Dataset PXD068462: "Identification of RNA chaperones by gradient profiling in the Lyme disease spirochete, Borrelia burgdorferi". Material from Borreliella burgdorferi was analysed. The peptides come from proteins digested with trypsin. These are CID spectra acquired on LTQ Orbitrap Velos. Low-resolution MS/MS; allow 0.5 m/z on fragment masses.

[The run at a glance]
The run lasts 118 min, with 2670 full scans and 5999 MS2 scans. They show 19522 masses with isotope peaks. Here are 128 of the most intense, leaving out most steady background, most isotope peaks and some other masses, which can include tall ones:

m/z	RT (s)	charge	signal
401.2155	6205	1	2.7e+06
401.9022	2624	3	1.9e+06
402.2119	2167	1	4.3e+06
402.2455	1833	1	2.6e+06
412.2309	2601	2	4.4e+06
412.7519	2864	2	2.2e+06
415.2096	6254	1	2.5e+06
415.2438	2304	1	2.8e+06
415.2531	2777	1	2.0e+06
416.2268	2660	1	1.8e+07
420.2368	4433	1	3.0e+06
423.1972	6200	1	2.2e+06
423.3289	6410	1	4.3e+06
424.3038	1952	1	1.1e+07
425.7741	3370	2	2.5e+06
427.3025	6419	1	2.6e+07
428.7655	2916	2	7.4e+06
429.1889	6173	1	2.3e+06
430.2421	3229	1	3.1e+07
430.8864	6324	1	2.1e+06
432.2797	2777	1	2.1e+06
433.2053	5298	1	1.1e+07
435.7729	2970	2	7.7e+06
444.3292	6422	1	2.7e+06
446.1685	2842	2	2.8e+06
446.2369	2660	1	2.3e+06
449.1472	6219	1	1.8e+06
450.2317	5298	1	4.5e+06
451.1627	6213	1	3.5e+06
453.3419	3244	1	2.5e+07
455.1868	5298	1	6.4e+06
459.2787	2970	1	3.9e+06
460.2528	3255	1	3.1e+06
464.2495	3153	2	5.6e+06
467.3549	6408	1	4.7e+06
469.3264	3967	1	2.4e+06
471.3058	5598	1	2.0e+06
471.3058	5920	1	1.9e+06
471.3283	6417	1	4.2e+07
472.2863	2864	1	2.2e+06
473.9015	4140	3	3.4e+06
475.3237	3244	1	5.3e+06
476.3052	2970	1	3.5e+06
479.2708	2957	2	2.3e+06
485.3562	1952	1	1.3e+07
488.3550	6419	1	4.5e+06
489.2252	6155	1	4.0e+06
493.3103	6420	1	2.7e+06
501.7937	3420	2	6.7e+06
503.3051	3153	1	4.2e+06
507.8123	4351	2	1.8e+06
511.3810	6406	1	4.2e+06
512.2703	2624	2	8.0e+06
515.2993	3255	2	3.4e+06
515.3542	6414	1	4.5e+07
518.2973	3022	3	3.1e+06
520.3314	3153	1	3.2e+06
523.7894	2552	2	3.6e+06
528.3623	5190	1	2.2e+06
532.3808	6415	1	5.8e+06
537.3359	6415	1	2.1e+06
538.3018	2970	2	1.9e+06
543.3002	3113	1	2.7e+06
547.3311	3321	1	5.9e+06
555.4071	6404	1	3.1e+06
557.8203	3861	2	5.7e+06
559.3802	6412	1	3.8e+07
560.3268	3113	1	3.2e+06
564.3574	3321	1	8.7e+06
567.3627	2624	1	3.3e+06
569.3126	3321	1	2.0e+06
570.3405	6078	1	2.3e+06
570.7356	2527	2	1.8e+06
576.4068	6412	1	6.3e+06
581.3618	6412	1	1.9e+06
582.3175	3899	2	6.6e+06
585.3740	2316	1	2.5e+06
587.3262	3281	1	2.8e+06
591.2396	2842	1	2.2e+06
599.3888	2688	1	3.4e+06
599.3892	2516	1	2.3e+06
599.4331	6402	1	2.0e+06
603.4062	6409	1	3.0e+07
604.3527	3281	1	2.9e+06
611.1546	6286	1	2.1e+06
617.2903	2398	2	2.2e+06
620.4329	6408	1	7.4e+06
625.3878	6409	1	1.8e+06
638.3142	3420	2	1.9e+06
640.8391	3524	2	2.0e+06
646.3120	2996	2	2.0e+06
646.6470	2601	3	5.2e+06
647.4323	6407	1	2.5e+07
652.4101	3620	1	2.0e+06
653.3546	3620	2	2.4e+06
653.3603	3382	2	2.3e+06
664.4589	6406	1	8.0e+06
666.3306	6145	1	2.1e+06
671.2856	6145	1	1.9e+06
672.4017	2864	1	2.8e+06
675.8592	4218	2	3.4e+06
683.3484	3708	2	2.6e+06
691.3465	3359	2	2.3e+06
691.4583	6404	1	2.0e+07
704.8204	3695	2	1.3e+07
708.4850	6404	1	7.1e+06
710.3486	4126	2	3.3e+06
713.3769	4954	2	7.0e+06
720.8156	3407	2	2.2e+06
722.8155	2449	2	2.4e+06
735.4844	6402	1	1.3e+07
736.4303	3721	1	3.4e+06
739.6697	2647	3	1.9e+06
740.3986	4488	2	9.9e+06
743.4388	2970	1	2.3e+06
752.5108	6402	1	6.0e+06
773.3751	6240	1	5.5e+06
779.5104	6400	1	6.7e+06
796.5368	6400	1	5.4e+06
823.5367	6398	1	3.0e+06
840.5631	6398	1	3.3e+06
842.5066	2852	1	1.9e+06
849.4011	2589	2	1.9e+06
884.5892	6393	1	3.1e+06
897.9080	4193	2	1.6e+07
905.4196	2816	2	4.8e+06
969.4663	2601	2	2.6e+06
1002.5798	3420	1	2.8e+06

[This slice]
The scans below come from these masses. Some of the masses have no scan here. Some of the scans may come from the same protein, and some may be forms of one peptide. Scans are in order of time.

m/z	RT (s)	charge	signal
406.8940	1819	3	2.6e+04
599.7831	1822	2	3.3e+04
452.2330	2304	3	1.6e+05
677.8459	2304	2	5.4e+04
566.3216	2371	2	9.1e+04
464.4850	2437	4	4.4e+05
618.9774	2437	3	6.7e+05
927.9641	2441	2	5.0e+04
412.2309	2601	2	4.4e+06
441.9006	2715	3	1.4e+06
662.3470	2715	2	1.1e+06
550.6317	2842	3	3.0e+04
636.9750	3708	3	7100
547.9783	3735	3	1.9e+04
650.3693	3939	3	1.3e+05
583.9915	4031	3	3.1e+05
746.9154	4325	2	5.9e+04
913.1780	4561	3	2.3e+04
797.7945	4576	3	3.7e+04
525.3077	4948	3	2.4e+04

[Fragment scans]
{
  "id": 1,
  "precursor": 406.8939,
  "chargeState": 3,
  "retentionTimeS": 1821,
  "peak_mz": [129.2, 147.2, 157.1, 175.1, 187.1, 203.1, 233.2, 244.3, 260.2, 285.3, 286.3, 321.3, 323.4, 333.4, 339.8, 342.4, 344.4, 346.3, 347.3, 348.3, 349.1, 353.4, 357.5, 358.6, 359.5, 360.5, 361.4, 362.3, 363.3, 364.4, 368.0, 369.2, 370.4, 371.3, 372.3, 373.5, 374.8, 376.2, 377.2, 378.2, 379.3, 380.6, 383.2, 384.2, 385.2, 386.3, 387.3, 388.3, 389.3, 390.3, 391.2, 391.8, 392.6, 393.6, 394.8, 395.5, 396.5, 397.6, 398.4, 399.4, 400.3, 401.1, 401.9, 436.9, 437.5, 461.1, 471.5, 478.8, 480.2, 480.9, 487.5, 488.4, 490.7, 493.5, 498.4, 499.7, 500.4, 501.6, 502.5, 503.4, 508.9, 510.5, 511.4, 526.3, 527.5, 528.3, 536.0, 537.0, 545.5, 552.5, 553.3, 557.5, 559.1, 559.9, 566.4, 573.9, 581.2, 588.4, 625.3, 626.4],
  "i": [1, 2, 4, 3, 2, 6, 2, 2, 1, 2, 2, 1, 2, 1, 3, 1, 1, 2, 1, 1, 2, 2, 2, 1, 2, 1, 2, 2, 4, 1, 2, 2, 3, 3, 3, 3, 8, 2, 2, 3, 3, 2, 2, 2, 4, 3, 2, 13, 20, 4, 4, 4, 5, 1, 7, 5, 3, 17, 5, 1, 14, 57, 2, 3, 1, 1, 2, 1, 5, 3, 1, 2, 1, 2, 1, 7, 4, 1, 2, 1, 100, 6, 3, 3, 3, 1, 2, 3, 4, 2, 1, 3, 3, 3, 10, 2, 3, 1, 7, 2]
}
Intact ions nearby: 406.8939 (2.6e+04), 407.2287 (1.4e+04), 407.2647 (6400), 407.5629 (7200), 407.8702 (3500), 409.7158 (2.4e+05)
Ranked matches:
1. SDGSGKAKEVLK (0.98)
From: Outer surface protein A (ospA, P0CL66)
Assignments: y1+ (147.2), y10++ (508.9), y11++ (566.4), b2+ (203.1), precursor-H2O+++ (401.1)

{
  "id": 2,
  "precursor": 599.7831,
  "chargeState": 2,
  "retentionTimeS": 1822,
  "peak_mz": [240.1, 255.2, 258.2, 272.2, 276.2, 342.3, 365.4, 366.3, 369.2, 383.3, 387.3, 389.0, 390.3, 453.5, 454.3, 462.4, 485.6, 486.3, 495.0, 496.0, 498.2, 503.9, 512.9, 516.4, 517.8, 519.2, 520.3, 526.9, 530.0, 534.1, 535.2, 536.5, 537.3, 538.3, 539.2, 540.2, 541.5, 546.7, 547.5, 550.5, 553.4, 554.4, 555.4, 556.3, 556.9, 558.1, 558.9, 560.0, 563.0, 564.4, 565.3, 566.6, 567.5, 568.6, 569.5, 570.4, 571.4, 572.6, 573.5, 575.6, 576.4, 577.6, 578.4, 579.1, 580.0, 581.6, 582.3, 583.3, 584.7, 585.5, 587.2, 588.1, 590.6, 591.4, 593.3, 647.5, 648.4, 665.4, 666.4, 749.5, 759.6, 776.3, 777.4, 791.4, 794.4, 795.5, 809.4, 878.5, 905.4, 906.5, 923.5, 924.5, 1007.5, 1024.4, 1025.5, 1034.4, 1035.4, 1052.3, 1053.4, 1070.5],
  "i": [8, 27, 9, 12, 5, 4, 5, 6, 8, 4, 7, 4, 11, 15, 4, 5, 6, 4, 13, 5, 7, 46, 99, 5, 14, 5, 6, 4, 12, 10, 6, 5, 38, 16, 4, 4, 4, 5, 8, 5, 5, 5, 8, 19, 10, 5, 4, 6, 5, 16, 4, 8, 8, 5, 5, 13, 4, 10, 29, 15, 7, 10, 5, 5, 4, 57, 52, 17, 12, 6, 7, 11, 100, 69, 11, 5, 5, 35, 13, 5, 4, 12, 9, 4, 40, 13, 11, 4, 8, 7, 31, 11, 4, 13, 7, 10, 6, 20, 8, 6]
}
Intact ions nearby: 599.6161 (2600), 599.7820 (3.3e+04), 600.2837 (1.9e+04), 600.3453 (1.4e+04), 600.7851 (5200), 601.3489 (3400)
Ranked matches:
1. SSTEEKFNEK (0.99)
From: Outer surface protein A (ospA, P0CL66)
Assignments: y3+ (390.3), y4+ (537.3), y5+ (665.4), y6+ (794.4), y7+ (923.5), y8++ (512.9), y9++ (556.3), b5+ (534.1), b7+ (809.4), b9+ (1052.3), y4-NH3+ (520.3), y5-NH3+ (648.4), y8-NH3+ (1007.5), y8-H2O++ (503.9), b4-H2O+ (387.3), b7-H2O+ (791.4), b9-H2O+ (1034.4), b3-H2O+ or y2-H2O+ (258.2), b8-H2O+ or y7-H2O+ (905.4), y8+ or a9+ (1024.4), precursor-H2O++ (590.6), y4+ 13C (538.3), y5+ 13C (666.4), y6+ 13C (795.5), y7+ 13C (924.5), b9+ 13C (1053.4)

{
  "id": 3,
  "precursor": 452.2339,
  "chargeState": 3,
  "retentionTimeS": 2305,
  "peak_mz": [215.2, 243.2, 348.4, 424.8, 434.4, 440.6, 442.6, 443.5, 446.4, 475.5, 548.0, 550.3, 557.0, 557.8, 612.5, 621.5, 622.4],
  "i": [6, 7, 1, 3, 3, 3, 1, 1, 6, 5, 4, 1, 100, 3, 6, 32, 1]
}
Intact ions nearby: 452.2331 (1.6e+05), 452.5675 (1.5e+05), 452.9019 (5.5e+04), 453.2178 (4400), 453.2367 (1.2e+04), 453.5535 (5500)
Ranked matches:
1. LEYTGIKSDGSGK (0.99)
From: Outer surface protein A (ospA, P0CL66)
Assignments: y6+ (550.3), y9++ (424.8), y10++ (475.5), y11++ (557.0), y12++ (621.5), b2+ (243.2), y11-H2O++ (548.0), y12-H2O++ (612.5), a2+ (215.2)

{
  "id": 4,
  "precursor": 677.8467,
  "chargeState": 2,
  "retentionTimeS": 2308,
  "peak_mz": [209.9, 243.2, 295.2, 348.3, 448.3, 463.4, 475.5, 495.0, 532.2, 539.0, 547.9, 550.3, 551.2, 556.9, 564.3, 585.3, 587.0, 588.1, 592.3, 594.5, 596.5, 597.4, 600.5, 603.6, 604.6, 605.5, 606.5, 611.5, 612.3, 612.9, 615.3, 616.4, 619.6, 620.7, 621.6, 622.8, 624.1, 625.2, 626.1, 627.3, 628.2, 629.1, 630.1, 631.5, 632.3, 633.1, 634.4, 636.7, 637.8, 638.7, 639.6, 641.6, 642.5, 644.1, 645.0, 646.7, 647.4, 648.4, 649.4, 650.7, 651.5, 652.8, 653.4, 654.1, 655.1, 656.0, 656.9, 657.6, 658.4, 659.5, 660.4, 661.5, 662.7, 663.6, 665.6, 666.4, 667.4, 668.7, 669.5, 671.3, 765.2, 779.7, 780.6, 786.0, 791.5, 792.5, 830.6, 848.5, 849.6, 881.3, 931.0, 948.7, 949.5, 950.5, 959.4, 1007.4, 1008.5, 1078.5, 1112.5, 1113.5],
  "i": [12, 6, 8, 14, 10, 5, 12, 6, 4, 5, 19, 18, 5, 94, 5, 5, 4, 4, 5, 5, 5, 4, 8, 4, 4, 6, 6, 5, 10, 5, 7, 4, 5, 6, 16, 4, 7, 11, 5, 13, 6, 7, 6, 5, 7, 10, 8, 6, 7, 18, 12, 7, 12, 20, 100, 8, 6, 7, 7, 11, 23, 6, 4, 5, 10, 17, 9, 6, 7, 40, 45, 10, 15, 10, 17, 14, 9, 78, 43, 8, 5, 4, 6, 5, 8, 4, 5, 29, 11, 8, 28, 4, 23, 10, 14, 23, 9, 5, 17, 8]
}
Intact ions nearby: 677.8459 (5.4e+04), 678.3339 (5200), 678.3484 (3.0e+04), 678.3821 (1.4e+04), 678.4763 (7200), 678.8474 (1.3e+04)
The same neutral mass as scan 3, in a different charge state and at about the same time. Recurring here: scan 3's b2+, y6+, y10++, y11++ and y12++.
Ranked matches:
1. LEYTGIKSDGSGK (0.99)
From: Outer surface protein A (ospA, P0CL66)
Assignments: y4+ (348.3), y5+ (463.4), y6+ (550.3), y8+ (791.5), y9+ (848.5), y10+ (949.5), y10++ (475.5), y11+ (1112.5), y11++ (556.9), y12++ (621.6), b2+ (243.2), b5+ (564.3), b9+ (1007.4), y6-H2O+ (532.2), y7-H2O+ or b6-NH3+ (660.4), precursor-H2O++ (668.7), y6+ 13C (551.2), y8+ 13C (792.5), y9+ 13C (849.6), y10+ 13C (950.5), b9+ 13C (1008.5), y11+ 13C (1113.5)

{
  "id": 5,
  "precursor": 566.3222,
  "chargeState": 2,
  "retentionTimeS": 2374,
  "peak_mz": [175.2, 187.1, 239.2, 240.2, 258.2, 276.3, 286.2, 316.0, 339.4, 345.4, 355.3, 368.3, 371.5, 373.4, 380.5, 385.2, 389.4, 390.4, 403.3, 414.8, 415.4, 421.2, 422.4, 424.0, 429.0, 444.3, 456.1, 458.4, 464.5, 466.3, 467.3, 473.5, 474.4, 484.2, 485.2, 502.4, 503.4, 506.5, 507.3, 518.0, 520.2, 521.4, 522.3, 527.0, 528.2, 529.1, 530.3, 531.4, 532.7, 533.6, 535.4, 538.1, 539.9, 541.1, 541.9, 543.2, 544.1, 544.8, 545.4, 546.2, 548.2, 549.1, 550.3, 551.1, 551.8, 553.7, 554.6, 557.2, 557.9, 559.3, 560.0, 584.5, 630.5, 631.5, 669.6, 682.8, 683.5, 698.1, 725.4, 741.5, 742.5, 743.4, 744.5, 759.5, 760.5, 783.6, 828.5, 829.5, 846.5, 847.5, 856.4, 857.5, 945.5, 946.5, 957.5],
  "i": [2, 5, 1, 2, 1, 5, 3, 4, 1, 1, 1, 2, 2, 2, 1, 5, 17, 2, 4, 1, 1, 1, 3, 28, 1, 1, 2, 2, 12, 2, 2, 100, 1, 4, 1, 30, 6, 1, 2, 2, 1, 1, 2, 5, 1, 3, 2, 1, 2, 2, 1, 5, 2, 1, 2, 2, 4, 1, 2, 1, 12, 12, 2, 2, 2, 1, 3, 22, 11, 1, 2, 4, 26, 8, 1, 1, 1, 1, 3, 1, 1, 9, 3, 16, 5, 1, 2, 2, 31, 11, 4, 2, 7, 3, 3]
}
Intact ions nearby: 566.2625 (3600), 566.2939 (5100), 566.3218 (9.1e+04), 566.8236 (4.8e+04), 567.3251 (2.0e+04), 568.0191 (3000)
Ranked matches:
1. GEVSEKIITR (0.85)
2. GEVSEKILTR (0.15)
The I/L forms fit the peaks equally well.
From: Outer surface protein A (ospA, P0CL66)
Assignments for the first candidate: y2+ (276.3), y3+ (389.4), y4+ (502.4), y5+ (630.5), y6+ (759.5), y7+ (846.5), y7++ (424.0), y8+ (945.5), y8++ (473.5), b2+ (187.1), b3+ (286.2), b7+ (743.4), b8+ (856.4), b9+ (957.5), y8-H2O++ (464.5), b5-H2O+ (484.2), b7-H2O+ (725.4), precursor-H2O++ (557.2), y3+ 13C (390.4), b5-H2O+ 13C (485.2), y4+ 13C (503.4), y5+ 13C (631.5), b7+ 13C (744.5), y6+ 13C (760.5), y7+ 13C (847.5), b8+ 13C (857.5), y8+ 13C (946.5)

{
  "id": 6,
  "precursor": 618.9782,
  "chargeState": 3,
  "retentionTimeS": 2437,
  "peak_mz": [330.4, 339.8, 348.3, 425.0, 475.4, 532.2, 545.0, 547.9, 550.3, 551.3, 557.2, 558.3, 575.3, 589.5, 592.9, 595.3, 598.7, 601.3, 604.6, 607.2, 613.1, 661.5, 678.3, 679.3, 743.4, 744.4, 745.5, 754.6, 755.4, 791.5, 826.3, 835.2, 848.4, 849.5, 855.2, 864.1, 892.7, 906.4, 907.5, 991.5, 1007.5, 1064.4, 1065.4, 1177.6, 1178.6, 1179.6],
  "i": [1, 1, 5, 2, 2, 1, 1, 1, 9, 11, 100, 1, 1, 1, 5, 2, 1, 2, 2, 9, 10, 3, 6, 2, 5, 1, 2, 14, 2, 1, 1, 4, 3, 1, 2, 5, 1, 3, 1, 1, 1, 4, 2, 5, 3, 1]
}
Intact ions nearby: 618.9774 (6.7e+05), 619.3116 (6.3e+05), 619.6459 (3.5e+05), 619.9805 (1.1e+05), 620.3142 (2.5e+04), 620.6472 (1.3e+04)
Against scan 3, the neutral mass is about 500.23 Da heavier. Shared peaks include scan 3's y6+ and y10++. Moved by the same mass: scan 3's b2+ to 743.4 (b7+ here).
Ranked matches:
1. ADGTRLEYTGIKSDGSGK (0.99)
From: Outer surface protein A (ospA, P0CL66)
Assignments: y4+ (348.3), y6+ (550.3), y7+ (678.3), y9+ (848.4), y10++ (475.4), y16++ (835.2), b7+ (743.4), b8+ (906.4), b9+ (1007.5), b10+ (1064.4), b11+ (1177.6), b14++ (754.6), b16+++ or y16-H2O+++ (551.3), y11++ or y16+++ (557.2), precursor-H2O+++ (613.1), y7+ 13C (679.3), b7+ 13C (744.4), y9+ 13C (849.5), b8+ 13C (907.5), b10+ 13C (1065.4), b11+ 13C (1178.6)

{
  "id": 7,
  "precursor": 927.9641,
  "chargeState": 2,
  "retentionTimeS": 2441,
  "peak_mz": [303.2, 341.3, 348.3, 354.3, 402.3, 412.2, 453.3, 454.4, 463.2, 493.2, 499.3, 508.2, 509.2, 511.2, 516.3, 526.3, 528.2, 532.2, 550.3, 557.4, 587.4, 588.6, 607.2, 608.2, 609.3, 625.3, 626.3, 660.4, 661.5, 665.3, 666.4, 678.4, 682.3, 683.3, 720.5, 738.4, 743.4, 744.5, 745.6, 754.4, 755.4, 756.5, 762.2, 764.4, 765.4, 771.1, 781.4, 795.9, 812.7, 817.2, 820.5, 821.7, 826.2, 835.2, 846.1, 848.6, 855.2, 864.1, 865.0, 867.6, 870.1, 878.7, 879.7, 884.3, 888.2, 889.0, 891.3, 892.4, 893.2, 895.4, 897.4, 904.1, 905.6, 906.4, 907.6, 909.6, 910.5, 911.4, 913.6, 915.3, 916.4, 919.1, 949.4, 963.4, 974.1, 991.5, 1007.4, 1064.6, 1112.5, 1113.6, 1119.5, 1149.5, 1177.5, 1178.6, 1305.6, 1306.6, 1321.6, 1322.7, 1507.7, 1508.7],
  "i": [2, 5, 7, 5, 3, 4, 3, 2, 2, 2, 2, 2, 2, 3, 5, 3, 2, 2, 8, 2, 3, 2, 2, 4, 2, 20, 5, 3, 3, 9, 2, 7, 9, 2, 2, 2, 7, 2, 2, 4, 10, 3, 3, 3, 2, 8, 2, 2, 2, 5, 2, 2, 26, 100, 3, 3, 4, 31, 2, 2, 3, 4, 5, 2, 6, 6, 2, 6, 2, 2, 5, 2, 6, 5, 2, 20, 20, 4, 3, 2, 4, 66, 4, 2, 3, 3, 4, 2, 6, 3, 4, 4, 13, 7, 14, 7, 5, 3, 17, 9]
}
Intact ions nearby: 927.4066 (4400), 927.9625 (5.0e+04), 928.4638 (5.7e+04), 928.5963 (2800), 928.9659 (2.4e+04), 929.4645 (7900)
Same neutral mass as scan 6, in a different charge state and at about the same time. The peaks in common include scan 6's b7+, b10+, b11+, y4+, y6+, y7+ and y16++.
Ranked matches:
1. ADGTRLEYTGIKSDGSGK (0.99)
From: Outer surface protein A (ospA, P0CL66)
Assignments: y4+ (348.3), y5+ (463.2), y6+ (550.3), y7+ (678.4), y10+ (949.4), y11+ (1112.5), y16++ (835.2), y17++ (892.4), b7+ (743.4), b10+ (1064.6), b11+ (1177.5), b12+ (1305.6), b14+ (1507.7), y6-H2O+ (532.2), y7-H2O+ (660.4), precursor-H2O++ (919.1), b7+ 13C (744.5), y11+ 13C (1113.6), b11+ 13C (1178.6), b12+ 13C (1306.6), b14+ 13C (1508.7)

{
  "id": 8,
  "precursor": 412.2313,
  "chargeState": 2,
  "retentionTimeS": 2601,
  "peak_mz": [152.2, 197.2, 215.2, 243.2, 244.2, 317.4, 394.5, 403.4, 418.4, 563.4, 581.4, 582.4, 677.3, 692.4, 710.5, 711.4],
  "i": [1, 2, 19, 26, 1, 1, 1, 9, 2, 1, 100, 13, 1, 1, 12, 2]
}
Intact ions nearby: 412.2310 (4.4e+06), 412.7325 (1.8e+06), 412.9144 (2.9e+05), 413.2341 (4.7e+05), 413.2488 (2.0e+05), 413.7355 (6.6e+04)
Against scan 4, the neutral mass is about 531.23 Da lighter. The peaks in common include that scan's b2+. Shifted by that mass: that scan's y10+ to 418.4 (y4+ here), y11+ to 581.4 (y5+ here).
Ranked matches:
1. LEYTGIK (0.99)
From: Outer surface protein A (ospA, P0CL66)
Assignments: y4+ (418.4), y5+ (581.4), y6+ (710.5), b2+ (243.2), y5-H2O+ (563.4), y6-H2O+ (692.4), a2+ (215.2), precursor-H2O++ (403.4), y5+ 13C (582.4), y6+ 13C (711.4)

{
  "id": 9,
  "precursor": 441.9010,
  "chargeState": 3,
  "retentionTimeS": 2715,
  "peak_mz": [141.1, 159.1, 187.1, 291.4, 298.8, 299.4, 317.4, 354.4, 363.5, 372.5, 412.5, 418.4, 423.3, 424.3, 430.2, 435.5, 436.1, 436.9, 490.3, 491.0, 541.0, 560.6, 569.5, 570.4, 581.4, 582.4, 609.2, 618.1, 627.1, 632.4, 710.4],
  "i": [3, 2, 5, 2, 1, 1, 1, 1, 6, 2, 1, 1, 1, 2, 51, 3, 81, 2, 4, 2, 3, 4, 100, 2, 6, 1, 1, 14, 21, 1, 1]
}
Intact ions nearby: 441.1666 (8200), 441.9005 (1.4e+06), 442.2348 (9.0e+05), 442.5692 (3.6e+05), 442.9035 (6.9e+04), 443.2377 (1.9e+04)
Against scan 7, the neutral mass is about 531.23 Da lighter. Moved by the same mass, divided by the ion's charge: scan 7's y11+ to 581.4 (y5+ here), y16++ to 569.5 (y10++ here), y17++ to 627.1 (y11++ here).
Ranked matches:
1. ADGTRLEYTGIK (0.99)
From: Outer surface protein A (ospA, P0CL66)
Assignments: y5+ (581.4), y8++ (490.3), y9++ (541.0), y10++ (569.5), y11++ (627.1), b2+ (187.1), y10-H2O++ (560.6), y11-H2O++ (618.1), b7-H2O++ (363.5), precursor-H2O+++ (436.1), y5+ 13C (582.4)

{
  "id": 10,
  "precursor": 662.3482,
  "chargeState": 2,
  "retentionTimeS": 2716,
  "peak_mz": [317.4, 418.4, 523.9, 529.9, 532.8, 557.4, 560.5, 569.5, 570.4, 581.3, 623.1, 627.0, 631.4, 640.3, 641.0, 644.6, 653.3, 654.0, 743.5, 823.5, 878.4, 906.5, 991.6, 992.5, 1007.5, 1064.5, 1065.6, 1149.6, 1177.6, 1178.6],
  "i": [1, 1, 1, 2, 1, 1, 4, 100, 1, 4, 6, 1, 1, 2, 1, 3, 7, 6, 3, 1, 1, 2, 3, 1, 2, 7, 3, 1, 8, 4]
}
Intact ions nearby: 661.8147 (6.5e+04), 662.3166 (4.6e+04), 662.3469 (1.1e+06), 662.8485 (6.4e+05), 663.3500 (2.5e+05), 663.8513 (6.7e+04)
Against scan 6, the neutral mass is about 531.23 Da lighter. Shared peaks include scan 6's b7+, b9+, b10+ and b11+. Shifted by that mass, divided by the ion's charge: that scan's y16++ to 569.5 (y10++ here).
Ranked matches:
1. ADGTRLEYTGIK (0.99)
From: Outer surface protein A (ospA, P0CL66)
Assignments: y5+ (581.3), y10++ (569.5), b7+ (743.5), b9+ (1007.5), b10+ (1064.5), b11+ (1177.6), y10-H2O++ (560.5), precursor-H2O++ (653.3), b10+ 13C (1065.6), b11+ 13C (1178.6)

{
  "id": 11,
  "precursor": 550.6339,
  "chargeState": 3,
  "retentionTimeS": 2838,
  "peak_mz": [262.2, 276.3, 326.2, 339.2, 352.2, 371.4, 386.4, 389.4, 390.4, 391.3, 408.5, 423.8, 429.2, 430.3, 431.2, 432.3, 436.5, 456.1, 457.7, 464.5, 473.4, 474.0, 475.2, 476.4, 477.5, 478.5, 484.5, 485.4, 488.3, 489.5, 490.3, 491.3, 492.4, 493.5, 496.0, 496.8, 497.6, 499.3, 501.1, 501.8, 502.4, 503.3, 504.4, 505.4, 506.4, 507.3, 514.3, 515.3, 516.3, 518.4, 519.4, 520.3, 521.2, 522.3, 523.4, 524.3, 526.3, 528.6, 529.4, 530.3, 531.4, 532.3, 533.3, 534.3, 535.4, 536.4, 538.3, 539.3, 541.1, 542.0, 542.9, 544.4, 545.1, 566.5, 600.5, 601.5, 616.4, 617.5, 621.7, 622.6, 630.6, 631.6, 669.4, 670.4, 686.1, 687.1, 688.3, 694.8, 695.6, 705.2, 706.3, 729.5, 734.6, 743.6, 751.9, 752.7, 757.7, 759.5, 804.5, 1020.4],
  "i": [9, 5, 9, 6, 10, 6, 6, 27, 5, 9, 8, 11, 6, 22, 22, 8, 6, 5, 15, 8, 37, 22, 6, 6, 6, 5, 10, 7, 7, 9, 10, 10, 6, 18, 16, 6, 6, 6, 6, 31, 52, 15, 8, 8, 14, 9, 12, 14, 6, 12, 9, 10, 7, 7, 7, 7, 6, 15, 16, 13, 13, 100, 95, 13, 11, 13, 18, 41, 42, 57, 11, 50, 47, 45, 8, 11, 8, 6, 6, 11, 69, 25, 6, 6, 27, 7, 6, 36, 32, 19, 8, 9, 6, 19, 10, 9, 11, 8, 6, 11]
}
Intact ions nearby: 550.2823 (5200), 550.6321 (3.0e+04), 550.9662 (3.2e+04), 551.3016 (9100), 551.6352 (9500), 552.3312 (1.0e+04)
Relative to scan 5, this peptide measures about 518.25 Da heavier. Recurring here: scan 5's y2+, y3+, y4+, y6+, y7++ and y8++. Moved by the same mass: that scan's b2+ to 705.2 (b6+ here), b3+ to 804.5 (b7+ here).
Ranked matches:
1. FNEKGEVSEKIITR (0.85)
2. FNEKGEVSEKILTR (0.15)
The I/L forms fit the peaks equally well.
From: Outer surface protein A (ospA, P0CL66)
Assignments for the first candidate: y2+ (276.3), y3+ (389.4), y4+ (502.4), y6+ (759.5), y7++ (423.8), y8++ (473.4), y10++ (566.5), y12++ (694.8), y13++ (751.9), b2+ (262.2), b3+ (391.3), b6+ (705.2), b7+ (804.5), b9+ (1020.4), y4-H2O+ (484.5), y13+++ or b9-H2O++ (501.8), y5+ or y11++ (630.6), precursor-H2O+++ (545.1), y3+ 13C (390.4), y4+ 13C (503.3), b6+ 13C (706.3)

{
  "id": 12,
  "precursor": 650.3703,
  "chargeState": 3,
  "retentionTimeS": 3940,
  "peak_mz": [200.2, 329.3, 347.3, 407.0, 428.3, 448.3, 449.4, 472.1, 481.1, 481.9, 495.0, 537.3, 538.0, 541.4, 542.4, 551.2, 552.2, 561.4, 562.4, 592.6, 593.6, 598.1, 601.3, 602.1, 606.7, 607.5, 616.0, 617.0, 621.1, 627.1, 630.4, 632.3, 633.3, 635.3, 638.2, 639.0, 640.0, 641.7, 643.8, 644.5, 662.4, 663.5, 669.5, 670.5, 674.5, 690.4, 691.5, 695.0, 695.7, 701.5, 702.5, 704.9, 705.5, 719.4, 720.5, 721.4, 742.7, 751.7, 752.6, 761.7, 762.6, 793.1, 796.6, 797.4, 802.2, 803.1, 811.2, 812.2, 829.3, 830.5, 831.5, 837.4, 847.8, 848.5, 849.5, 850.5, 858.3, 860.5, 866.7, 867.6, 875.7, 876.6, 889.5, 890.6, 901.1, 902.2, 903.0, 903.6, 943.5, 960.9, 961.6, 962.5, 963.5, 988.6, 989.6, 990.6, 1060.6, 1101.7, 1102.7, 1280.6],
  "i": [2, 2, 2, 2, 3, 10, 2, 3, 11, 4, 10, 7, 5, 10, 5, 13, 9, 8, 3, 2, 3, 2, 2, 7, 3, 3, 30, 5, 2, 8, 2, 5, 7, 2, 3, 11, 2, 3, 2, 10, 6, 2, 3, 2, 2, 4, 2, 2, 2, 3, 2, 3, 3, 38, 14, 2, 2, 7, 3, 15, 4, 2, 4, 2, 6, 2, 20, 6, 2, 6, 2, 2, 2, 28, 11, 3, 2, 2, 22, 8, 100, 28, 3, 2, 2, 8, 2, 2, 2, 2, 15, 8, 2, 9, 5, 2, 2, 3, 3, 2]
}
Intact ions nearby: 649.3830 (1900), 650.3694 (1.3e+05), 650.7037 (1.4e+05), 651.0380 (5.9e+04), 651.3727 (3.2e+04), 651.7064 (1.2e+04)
Ranked matches:
1. AKEVLKGYVLEGTLTAEK (0.99)
From: Outer surface protein A (ospA, P0CL66)
Assignments: y3+ (347.3), y4+ (448.3), y5+ (561.4), y6+ (662.4), y7+ (719.4), y8+ (848.5), y9+ (961.6), y9++ (481.1), y12+ (1280.6), y13++ (704.9), y14++ (761.7), y15++ (811.2), y16++ (875.7), y17+++ (627.1), b2+ (200.2), b4+ (428.3), b5+ (541.4), b6+ (669.5), b8+ (889.5), b9+ (988.6), b9++ (495.0), b10+ (1101.7), b10++ (551.2), b11++ (616.0), b13++ (695.0), b14++ (751.7), b17++ (902.2), y7-H2O+ (701.5), y8-H2O+ (830.5), y16-H2O++ (866.7), y4+ 13C (449.4), y5+ 13C (562.4), y6+ 13C (663.5), b6+ 13C (670.5), y7-H2O+ 13C (702.5), y7+ 13C (720.5), y8+ 13C (849.5), b8+ 13C (890.6), y9+ 13C (962.5), b9+ 13C (989.6)

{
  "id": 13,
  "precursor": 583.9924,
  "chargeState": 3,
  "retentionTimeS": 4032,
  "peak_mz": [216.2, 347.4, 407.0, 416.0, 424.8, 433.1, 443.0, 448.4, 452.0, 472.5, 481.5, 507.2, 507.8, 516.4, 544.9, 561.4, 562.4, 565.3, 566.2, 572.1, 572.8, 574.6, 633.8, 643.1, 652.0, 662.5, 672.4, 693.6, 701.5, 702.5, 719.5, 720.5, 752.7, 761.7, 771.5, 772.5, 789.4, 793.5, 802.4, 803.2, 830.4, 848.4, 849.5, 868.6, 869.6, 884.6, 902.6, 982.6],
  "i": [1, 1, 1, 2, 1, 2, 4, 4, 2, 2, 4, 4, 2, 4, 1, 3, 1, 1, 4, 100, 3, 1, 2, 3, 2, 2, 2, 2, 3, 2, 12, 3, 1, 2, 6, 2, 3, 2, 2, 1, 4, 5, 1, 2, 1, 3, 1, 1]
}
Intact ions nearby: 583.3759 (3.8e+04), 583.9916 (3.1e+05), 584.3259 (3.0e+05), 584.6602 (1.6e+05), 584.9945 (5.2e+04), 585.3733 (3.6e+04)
Against scan 12, this peptide measures about 199.13 Da lighter. Shared peaks include scan 12's y4+, y5+, y7+, y8+, y9++ and y14++. Shifted by that mass, divided by the ion's charge: that scan's b9+ to 789.4 (b7+ here), b10+ to 902.6 (b8+ here), b10++ to 452.0 (b8++ here), b11++ to 516.4 (b9++ here), b14++ to 652.0 (b12++ here).
Ranked matches:
1. EVLKGYVLEGTLTAEK (0.99)
From: Outer surface protein A (ospA, P0CL66)
Assignments: y4+ (448.4), y5+ (561.4), y7+ (719.5), y8+ (848.4), y9++ (481.5), y14++ (761.7), b7+ (789.4), b8+ (902.6), b8++ (452.0), b9++ (516.4), b12++ (652.0), y7-H2O+ (701.5), y8-H2O+ (830.4), b7-H2O+ (771.5), b8-H2O+ (884.6), b8-H2O++ (443.0), b12-H2O++ (643.1), y5+ 13C (562.4), y7+ 13C (720.5), b7-H2O+ 13C (772.5), y8+ 13C (849.5)

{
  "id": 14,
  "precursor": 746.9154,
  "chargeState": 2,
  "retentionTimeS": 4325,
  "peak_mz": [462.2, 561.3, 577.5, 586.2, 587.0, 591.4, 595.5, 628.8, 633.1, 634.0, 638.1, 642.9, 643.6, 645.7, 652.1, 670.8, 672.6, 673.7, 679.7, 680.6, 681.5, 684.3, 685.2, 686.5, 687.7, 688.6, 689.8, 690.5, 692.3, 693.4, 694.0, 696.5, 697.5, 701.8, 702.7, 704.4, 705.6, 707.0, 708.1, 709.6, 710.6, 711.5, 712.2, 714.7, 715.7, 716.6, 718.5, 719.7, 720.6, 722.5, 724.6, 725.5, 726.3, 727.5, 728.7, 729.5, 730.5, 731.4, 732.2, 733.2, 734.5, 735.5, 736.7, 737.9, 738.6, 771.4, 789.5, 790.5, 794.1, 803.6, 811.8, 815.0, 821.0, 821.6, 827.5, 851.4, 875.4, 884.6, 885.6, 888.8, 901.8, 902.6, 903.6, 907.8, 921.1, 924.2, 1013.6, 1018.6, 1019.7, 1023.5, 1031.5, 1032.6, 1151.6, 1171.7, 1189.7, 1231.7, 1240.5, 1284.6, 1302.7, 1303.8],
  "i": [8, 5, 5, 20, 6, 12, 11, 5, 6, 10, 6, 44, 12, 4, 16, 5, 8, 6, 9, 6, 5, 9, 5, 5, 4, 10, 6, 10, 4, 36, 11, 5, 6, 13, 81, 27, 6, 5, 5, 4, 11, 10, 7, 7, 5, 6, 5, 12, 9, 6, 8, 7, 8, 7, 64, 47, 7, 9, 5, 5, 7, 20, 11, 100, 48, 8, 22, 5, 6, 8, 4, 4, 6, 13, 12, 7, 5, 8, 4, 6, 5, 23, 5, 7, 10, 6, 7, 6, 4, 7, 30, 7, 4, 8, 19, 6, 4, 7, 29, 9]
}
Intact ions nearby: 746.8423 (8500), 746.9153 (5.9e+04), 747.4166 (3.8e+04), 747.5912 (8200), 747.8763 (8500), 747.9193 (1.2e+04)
Against scan 13, this peptide measures about 257.14 Da lighter. The peaks in common include scan 13's b7+, b8+ and b12++. Moved by the same mass: scan 13's y7+ to 462.2 (y5+ here), y8+ to 591.4 (y6+ here).
Ranked matches:
1. EVLKGYVLEGTLTA (0.99)
From: Outer surface protein A (ospA, P0CL66)
Assignments: y5+ (462.2), y6+ (591.4), y7+ (704.4), y8+ (803.6), y10+ (1023.5), y11+ (1151.6), b6+ (690.5), b7+ (789.5), b8+ (902.6), b9+ (1031.5), b11+ (1189.7), b11++ (595.5), b12+ (1302.7), b12++ (652.1), b13++ (702.7), b7-H2O+ (771.4), b8-H2O+ (884.6), b9-H2O+ (1013.6), b11-H2O+ (1171.7), precursor-H2O++ (737.9), b7+ 13C (790.5), b8-H2O+ 13C (885.6), b8+ 13C (903.6), b9+ 13C (1032.6), b12+ 13C (1303.8)

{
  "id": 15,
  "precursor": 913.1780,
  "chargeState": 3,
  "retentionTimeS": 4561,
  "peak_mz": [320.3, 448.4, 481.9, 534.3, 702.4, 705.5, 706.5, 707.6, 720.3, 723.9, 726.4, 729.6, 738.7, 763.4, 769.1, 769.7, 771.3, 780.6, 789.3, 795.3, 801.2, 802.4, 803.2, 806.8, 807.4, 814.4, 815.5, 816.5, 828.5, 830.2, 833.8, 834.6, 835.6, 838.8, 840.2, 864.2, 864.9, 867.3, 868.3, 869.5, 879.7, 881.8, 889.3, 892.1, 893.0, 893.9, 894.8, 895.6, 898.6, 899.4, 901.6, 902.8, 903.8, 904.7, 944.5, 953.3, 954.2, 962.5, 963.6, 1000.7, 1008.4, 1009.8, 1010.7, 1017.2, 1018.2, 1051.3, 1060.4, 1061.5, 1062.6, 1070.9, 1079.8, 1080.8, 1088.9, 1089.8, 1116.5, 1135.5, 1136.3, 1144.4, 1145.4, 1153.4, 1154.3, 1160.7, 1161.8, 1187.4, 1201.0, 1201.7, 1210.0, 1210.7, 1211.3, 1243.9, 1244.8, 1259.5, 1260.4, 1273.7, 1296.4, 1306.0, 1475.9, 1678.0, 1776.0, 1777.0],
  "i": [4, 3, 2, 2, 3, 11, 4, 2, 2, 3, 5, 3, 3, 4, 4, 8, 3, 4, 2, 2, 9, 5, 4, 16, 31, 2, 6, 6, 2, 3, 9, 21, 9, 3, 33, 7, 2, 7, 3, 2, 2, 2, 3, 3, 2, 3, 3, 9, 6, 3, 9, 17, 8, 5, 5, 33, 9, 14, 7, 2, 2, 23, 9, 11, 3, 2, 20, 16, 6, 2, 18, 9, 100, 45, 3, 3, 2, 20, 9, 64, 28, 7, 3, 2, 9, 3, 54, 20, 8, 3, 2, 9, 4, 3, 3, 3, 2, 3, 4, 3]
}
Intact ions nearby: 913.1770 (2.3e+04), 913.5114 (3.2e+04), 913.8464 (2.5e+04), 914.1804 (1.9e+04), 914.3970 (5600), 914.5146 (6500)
Ranked matches:
1. GYVLEGTLTAEKTTLVVKEGTVTLSK (0.99)
From: Outer surface protein A (ospA, P0CL66)
Assignments: y4+ (448.4), y7+ (705.5), y8+ (834.6), y9+ (962.5), y11+ (1160.7), y12+ (1273.7), y14+ (1475.9), y14++ (738.7), y16++ (867.3), y17++ (902.8), y18++ (953.3), y19++ (1009.8), y20++ (1060.4), y21++ (1088.9), y22++ (1153.4), y23++ (1210.0), y23+++ (806.8), y24++ (1259.5), y24+++ (840.2), b3+ (320.3), b17+ (1776.0), b19++ (1017.2), b25++ (1296.4), y21-H2O++ (1079.8), y22-H2O++ (1144.4), y23-H2O++ (1201.0), b7-H2O+ (702.4), b8-H2O+ (815.5), b11-H2O+ (1116.5), y7+ 13C (706.5), y8+ 13C (835.6), y9+ 13C (963.6), y11+ 13C (1161.8), b17+ 13C (1777.0)

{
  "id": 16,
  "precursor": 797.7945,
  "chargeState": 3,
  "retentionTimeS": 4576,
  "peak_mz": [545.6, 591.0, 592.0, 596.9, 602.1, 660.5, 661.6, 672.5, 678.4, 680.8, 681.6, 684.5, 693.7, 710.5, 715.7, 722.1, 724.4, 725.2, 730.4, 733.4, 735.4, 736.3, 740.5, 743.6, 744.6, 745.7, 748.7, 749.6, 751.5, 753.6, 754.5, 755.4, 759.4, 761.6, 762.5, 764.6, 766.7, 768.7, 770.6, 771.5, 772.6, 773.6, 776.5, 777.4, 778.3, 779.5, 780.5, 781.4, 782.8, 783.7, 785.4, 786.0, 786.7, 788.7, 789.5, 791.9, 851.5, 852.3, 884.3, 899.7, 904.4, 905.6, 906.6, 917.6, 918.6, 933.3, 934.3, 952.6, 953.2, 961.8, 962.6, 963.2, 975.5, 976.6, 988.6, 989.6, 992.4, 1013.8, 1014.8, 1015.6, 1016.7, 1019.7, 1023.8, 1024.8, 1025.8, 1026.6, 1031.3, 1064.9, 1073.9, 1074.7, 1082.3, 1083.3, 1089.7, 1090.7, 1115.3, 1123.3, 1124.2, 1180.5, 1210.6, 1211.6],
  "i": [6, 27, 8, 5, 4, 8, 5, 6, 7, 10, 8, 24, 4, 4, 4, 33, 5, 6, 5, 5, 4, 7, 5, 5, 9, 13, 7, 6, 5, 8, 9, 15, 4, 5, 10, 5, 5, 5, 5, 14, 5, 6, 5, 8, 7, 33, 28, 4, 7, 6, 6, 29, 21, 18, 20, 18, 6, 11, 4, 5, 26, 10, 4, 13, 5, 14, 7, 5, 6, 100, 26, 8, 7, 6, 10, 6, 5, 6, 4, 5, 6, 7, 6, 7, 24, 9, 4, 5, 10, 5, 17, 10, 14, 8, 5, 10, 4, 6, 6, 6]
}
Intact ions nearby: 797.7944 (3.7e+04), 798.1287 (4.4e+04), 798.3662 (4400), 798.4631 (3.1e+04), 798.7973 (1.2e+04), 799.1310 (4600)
Compared with scan 13, this peptide measures about 641.41 Da heavier. Recurring here: that scan's b7+. Moved by the same mass, divided by the ion's charge: that scan's y4+ to 1089.7 (y10+ here), y14++ to 1082.3 (y20++ here).
Ranked matches:
1. EVLKGYVLEGTLTAEKTTLVVK (0.99)
From: Outer surface protein A (ospA, P0CL66)
Assignments: y6+ (660.5), y7+ (788.7), y8+ (917.6), y9+ (988.6), y10+ (1089.7), y14++ (745.7), y17++ (933.3), y18++ (961.8), y19++ (1025.8), y20++ (1082.3), y20+++ (722.1), b7+ (789.5), b20++ (1073.9), b7-H2O+ or y7-NH3+ (771.5), precursor-H2O+++ (791.9), y8+ 13C (918.6), y9+ 13C (989.6), y10+ 13C (1090.7)

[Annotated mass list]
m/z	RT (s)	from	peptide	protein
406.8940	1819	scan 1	SDGSGKAKEVLK	ospA
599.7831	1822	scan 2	SSTEEKFNEK	ospA
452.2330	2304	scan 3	LEYTGIKSDGSGK	ospA
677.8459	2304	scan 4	LEYTGIKSDGSGK	ospA
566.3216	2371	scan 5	GEVSEKIITR	ospA
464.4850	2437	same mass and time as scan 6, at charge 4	ADGTRLEYTGIKSDGSGK	ospA
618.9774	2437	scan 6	ADGTRLEYTGIKSDGSGK	ospA
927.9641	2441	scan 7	ADGTRLEYTGIKSDGSGK	ospA
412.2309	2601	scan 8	LEYTGIK	ospA
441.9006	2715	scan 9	ADGTRLEYTGIK	ospA
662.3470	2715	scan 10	ADGTRLEYTGIK	ospA
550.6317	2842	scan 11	FNEKGEVSEKIITR	ospA
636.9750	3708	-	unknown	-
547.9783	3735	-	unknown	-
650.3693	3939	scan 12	AKEVLKGYVLEGTLTAEK	ospA
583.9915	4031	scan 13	EVLKGYVLEGTLTAEK	ospA
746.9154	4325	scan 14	EVLKGYVLEGTLTA	ospA
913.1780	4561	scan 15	GYVLEGTLTAEKTTLVVKEGTVTLSK	ospA
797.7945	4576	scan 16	EVLKGYVLEGTLTAEKTTLVVK	ospA
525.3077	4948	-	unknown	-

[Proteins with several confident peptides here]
- Scans 1, 2, 3, 4, 5, 6, 7, 8, 9, 10, 11, 12, 13, 14, 15 and 16: 13 peptides of Outer surface protein A (ospA, P0CL66). These scans cover residues 120-189 of its 273 residues.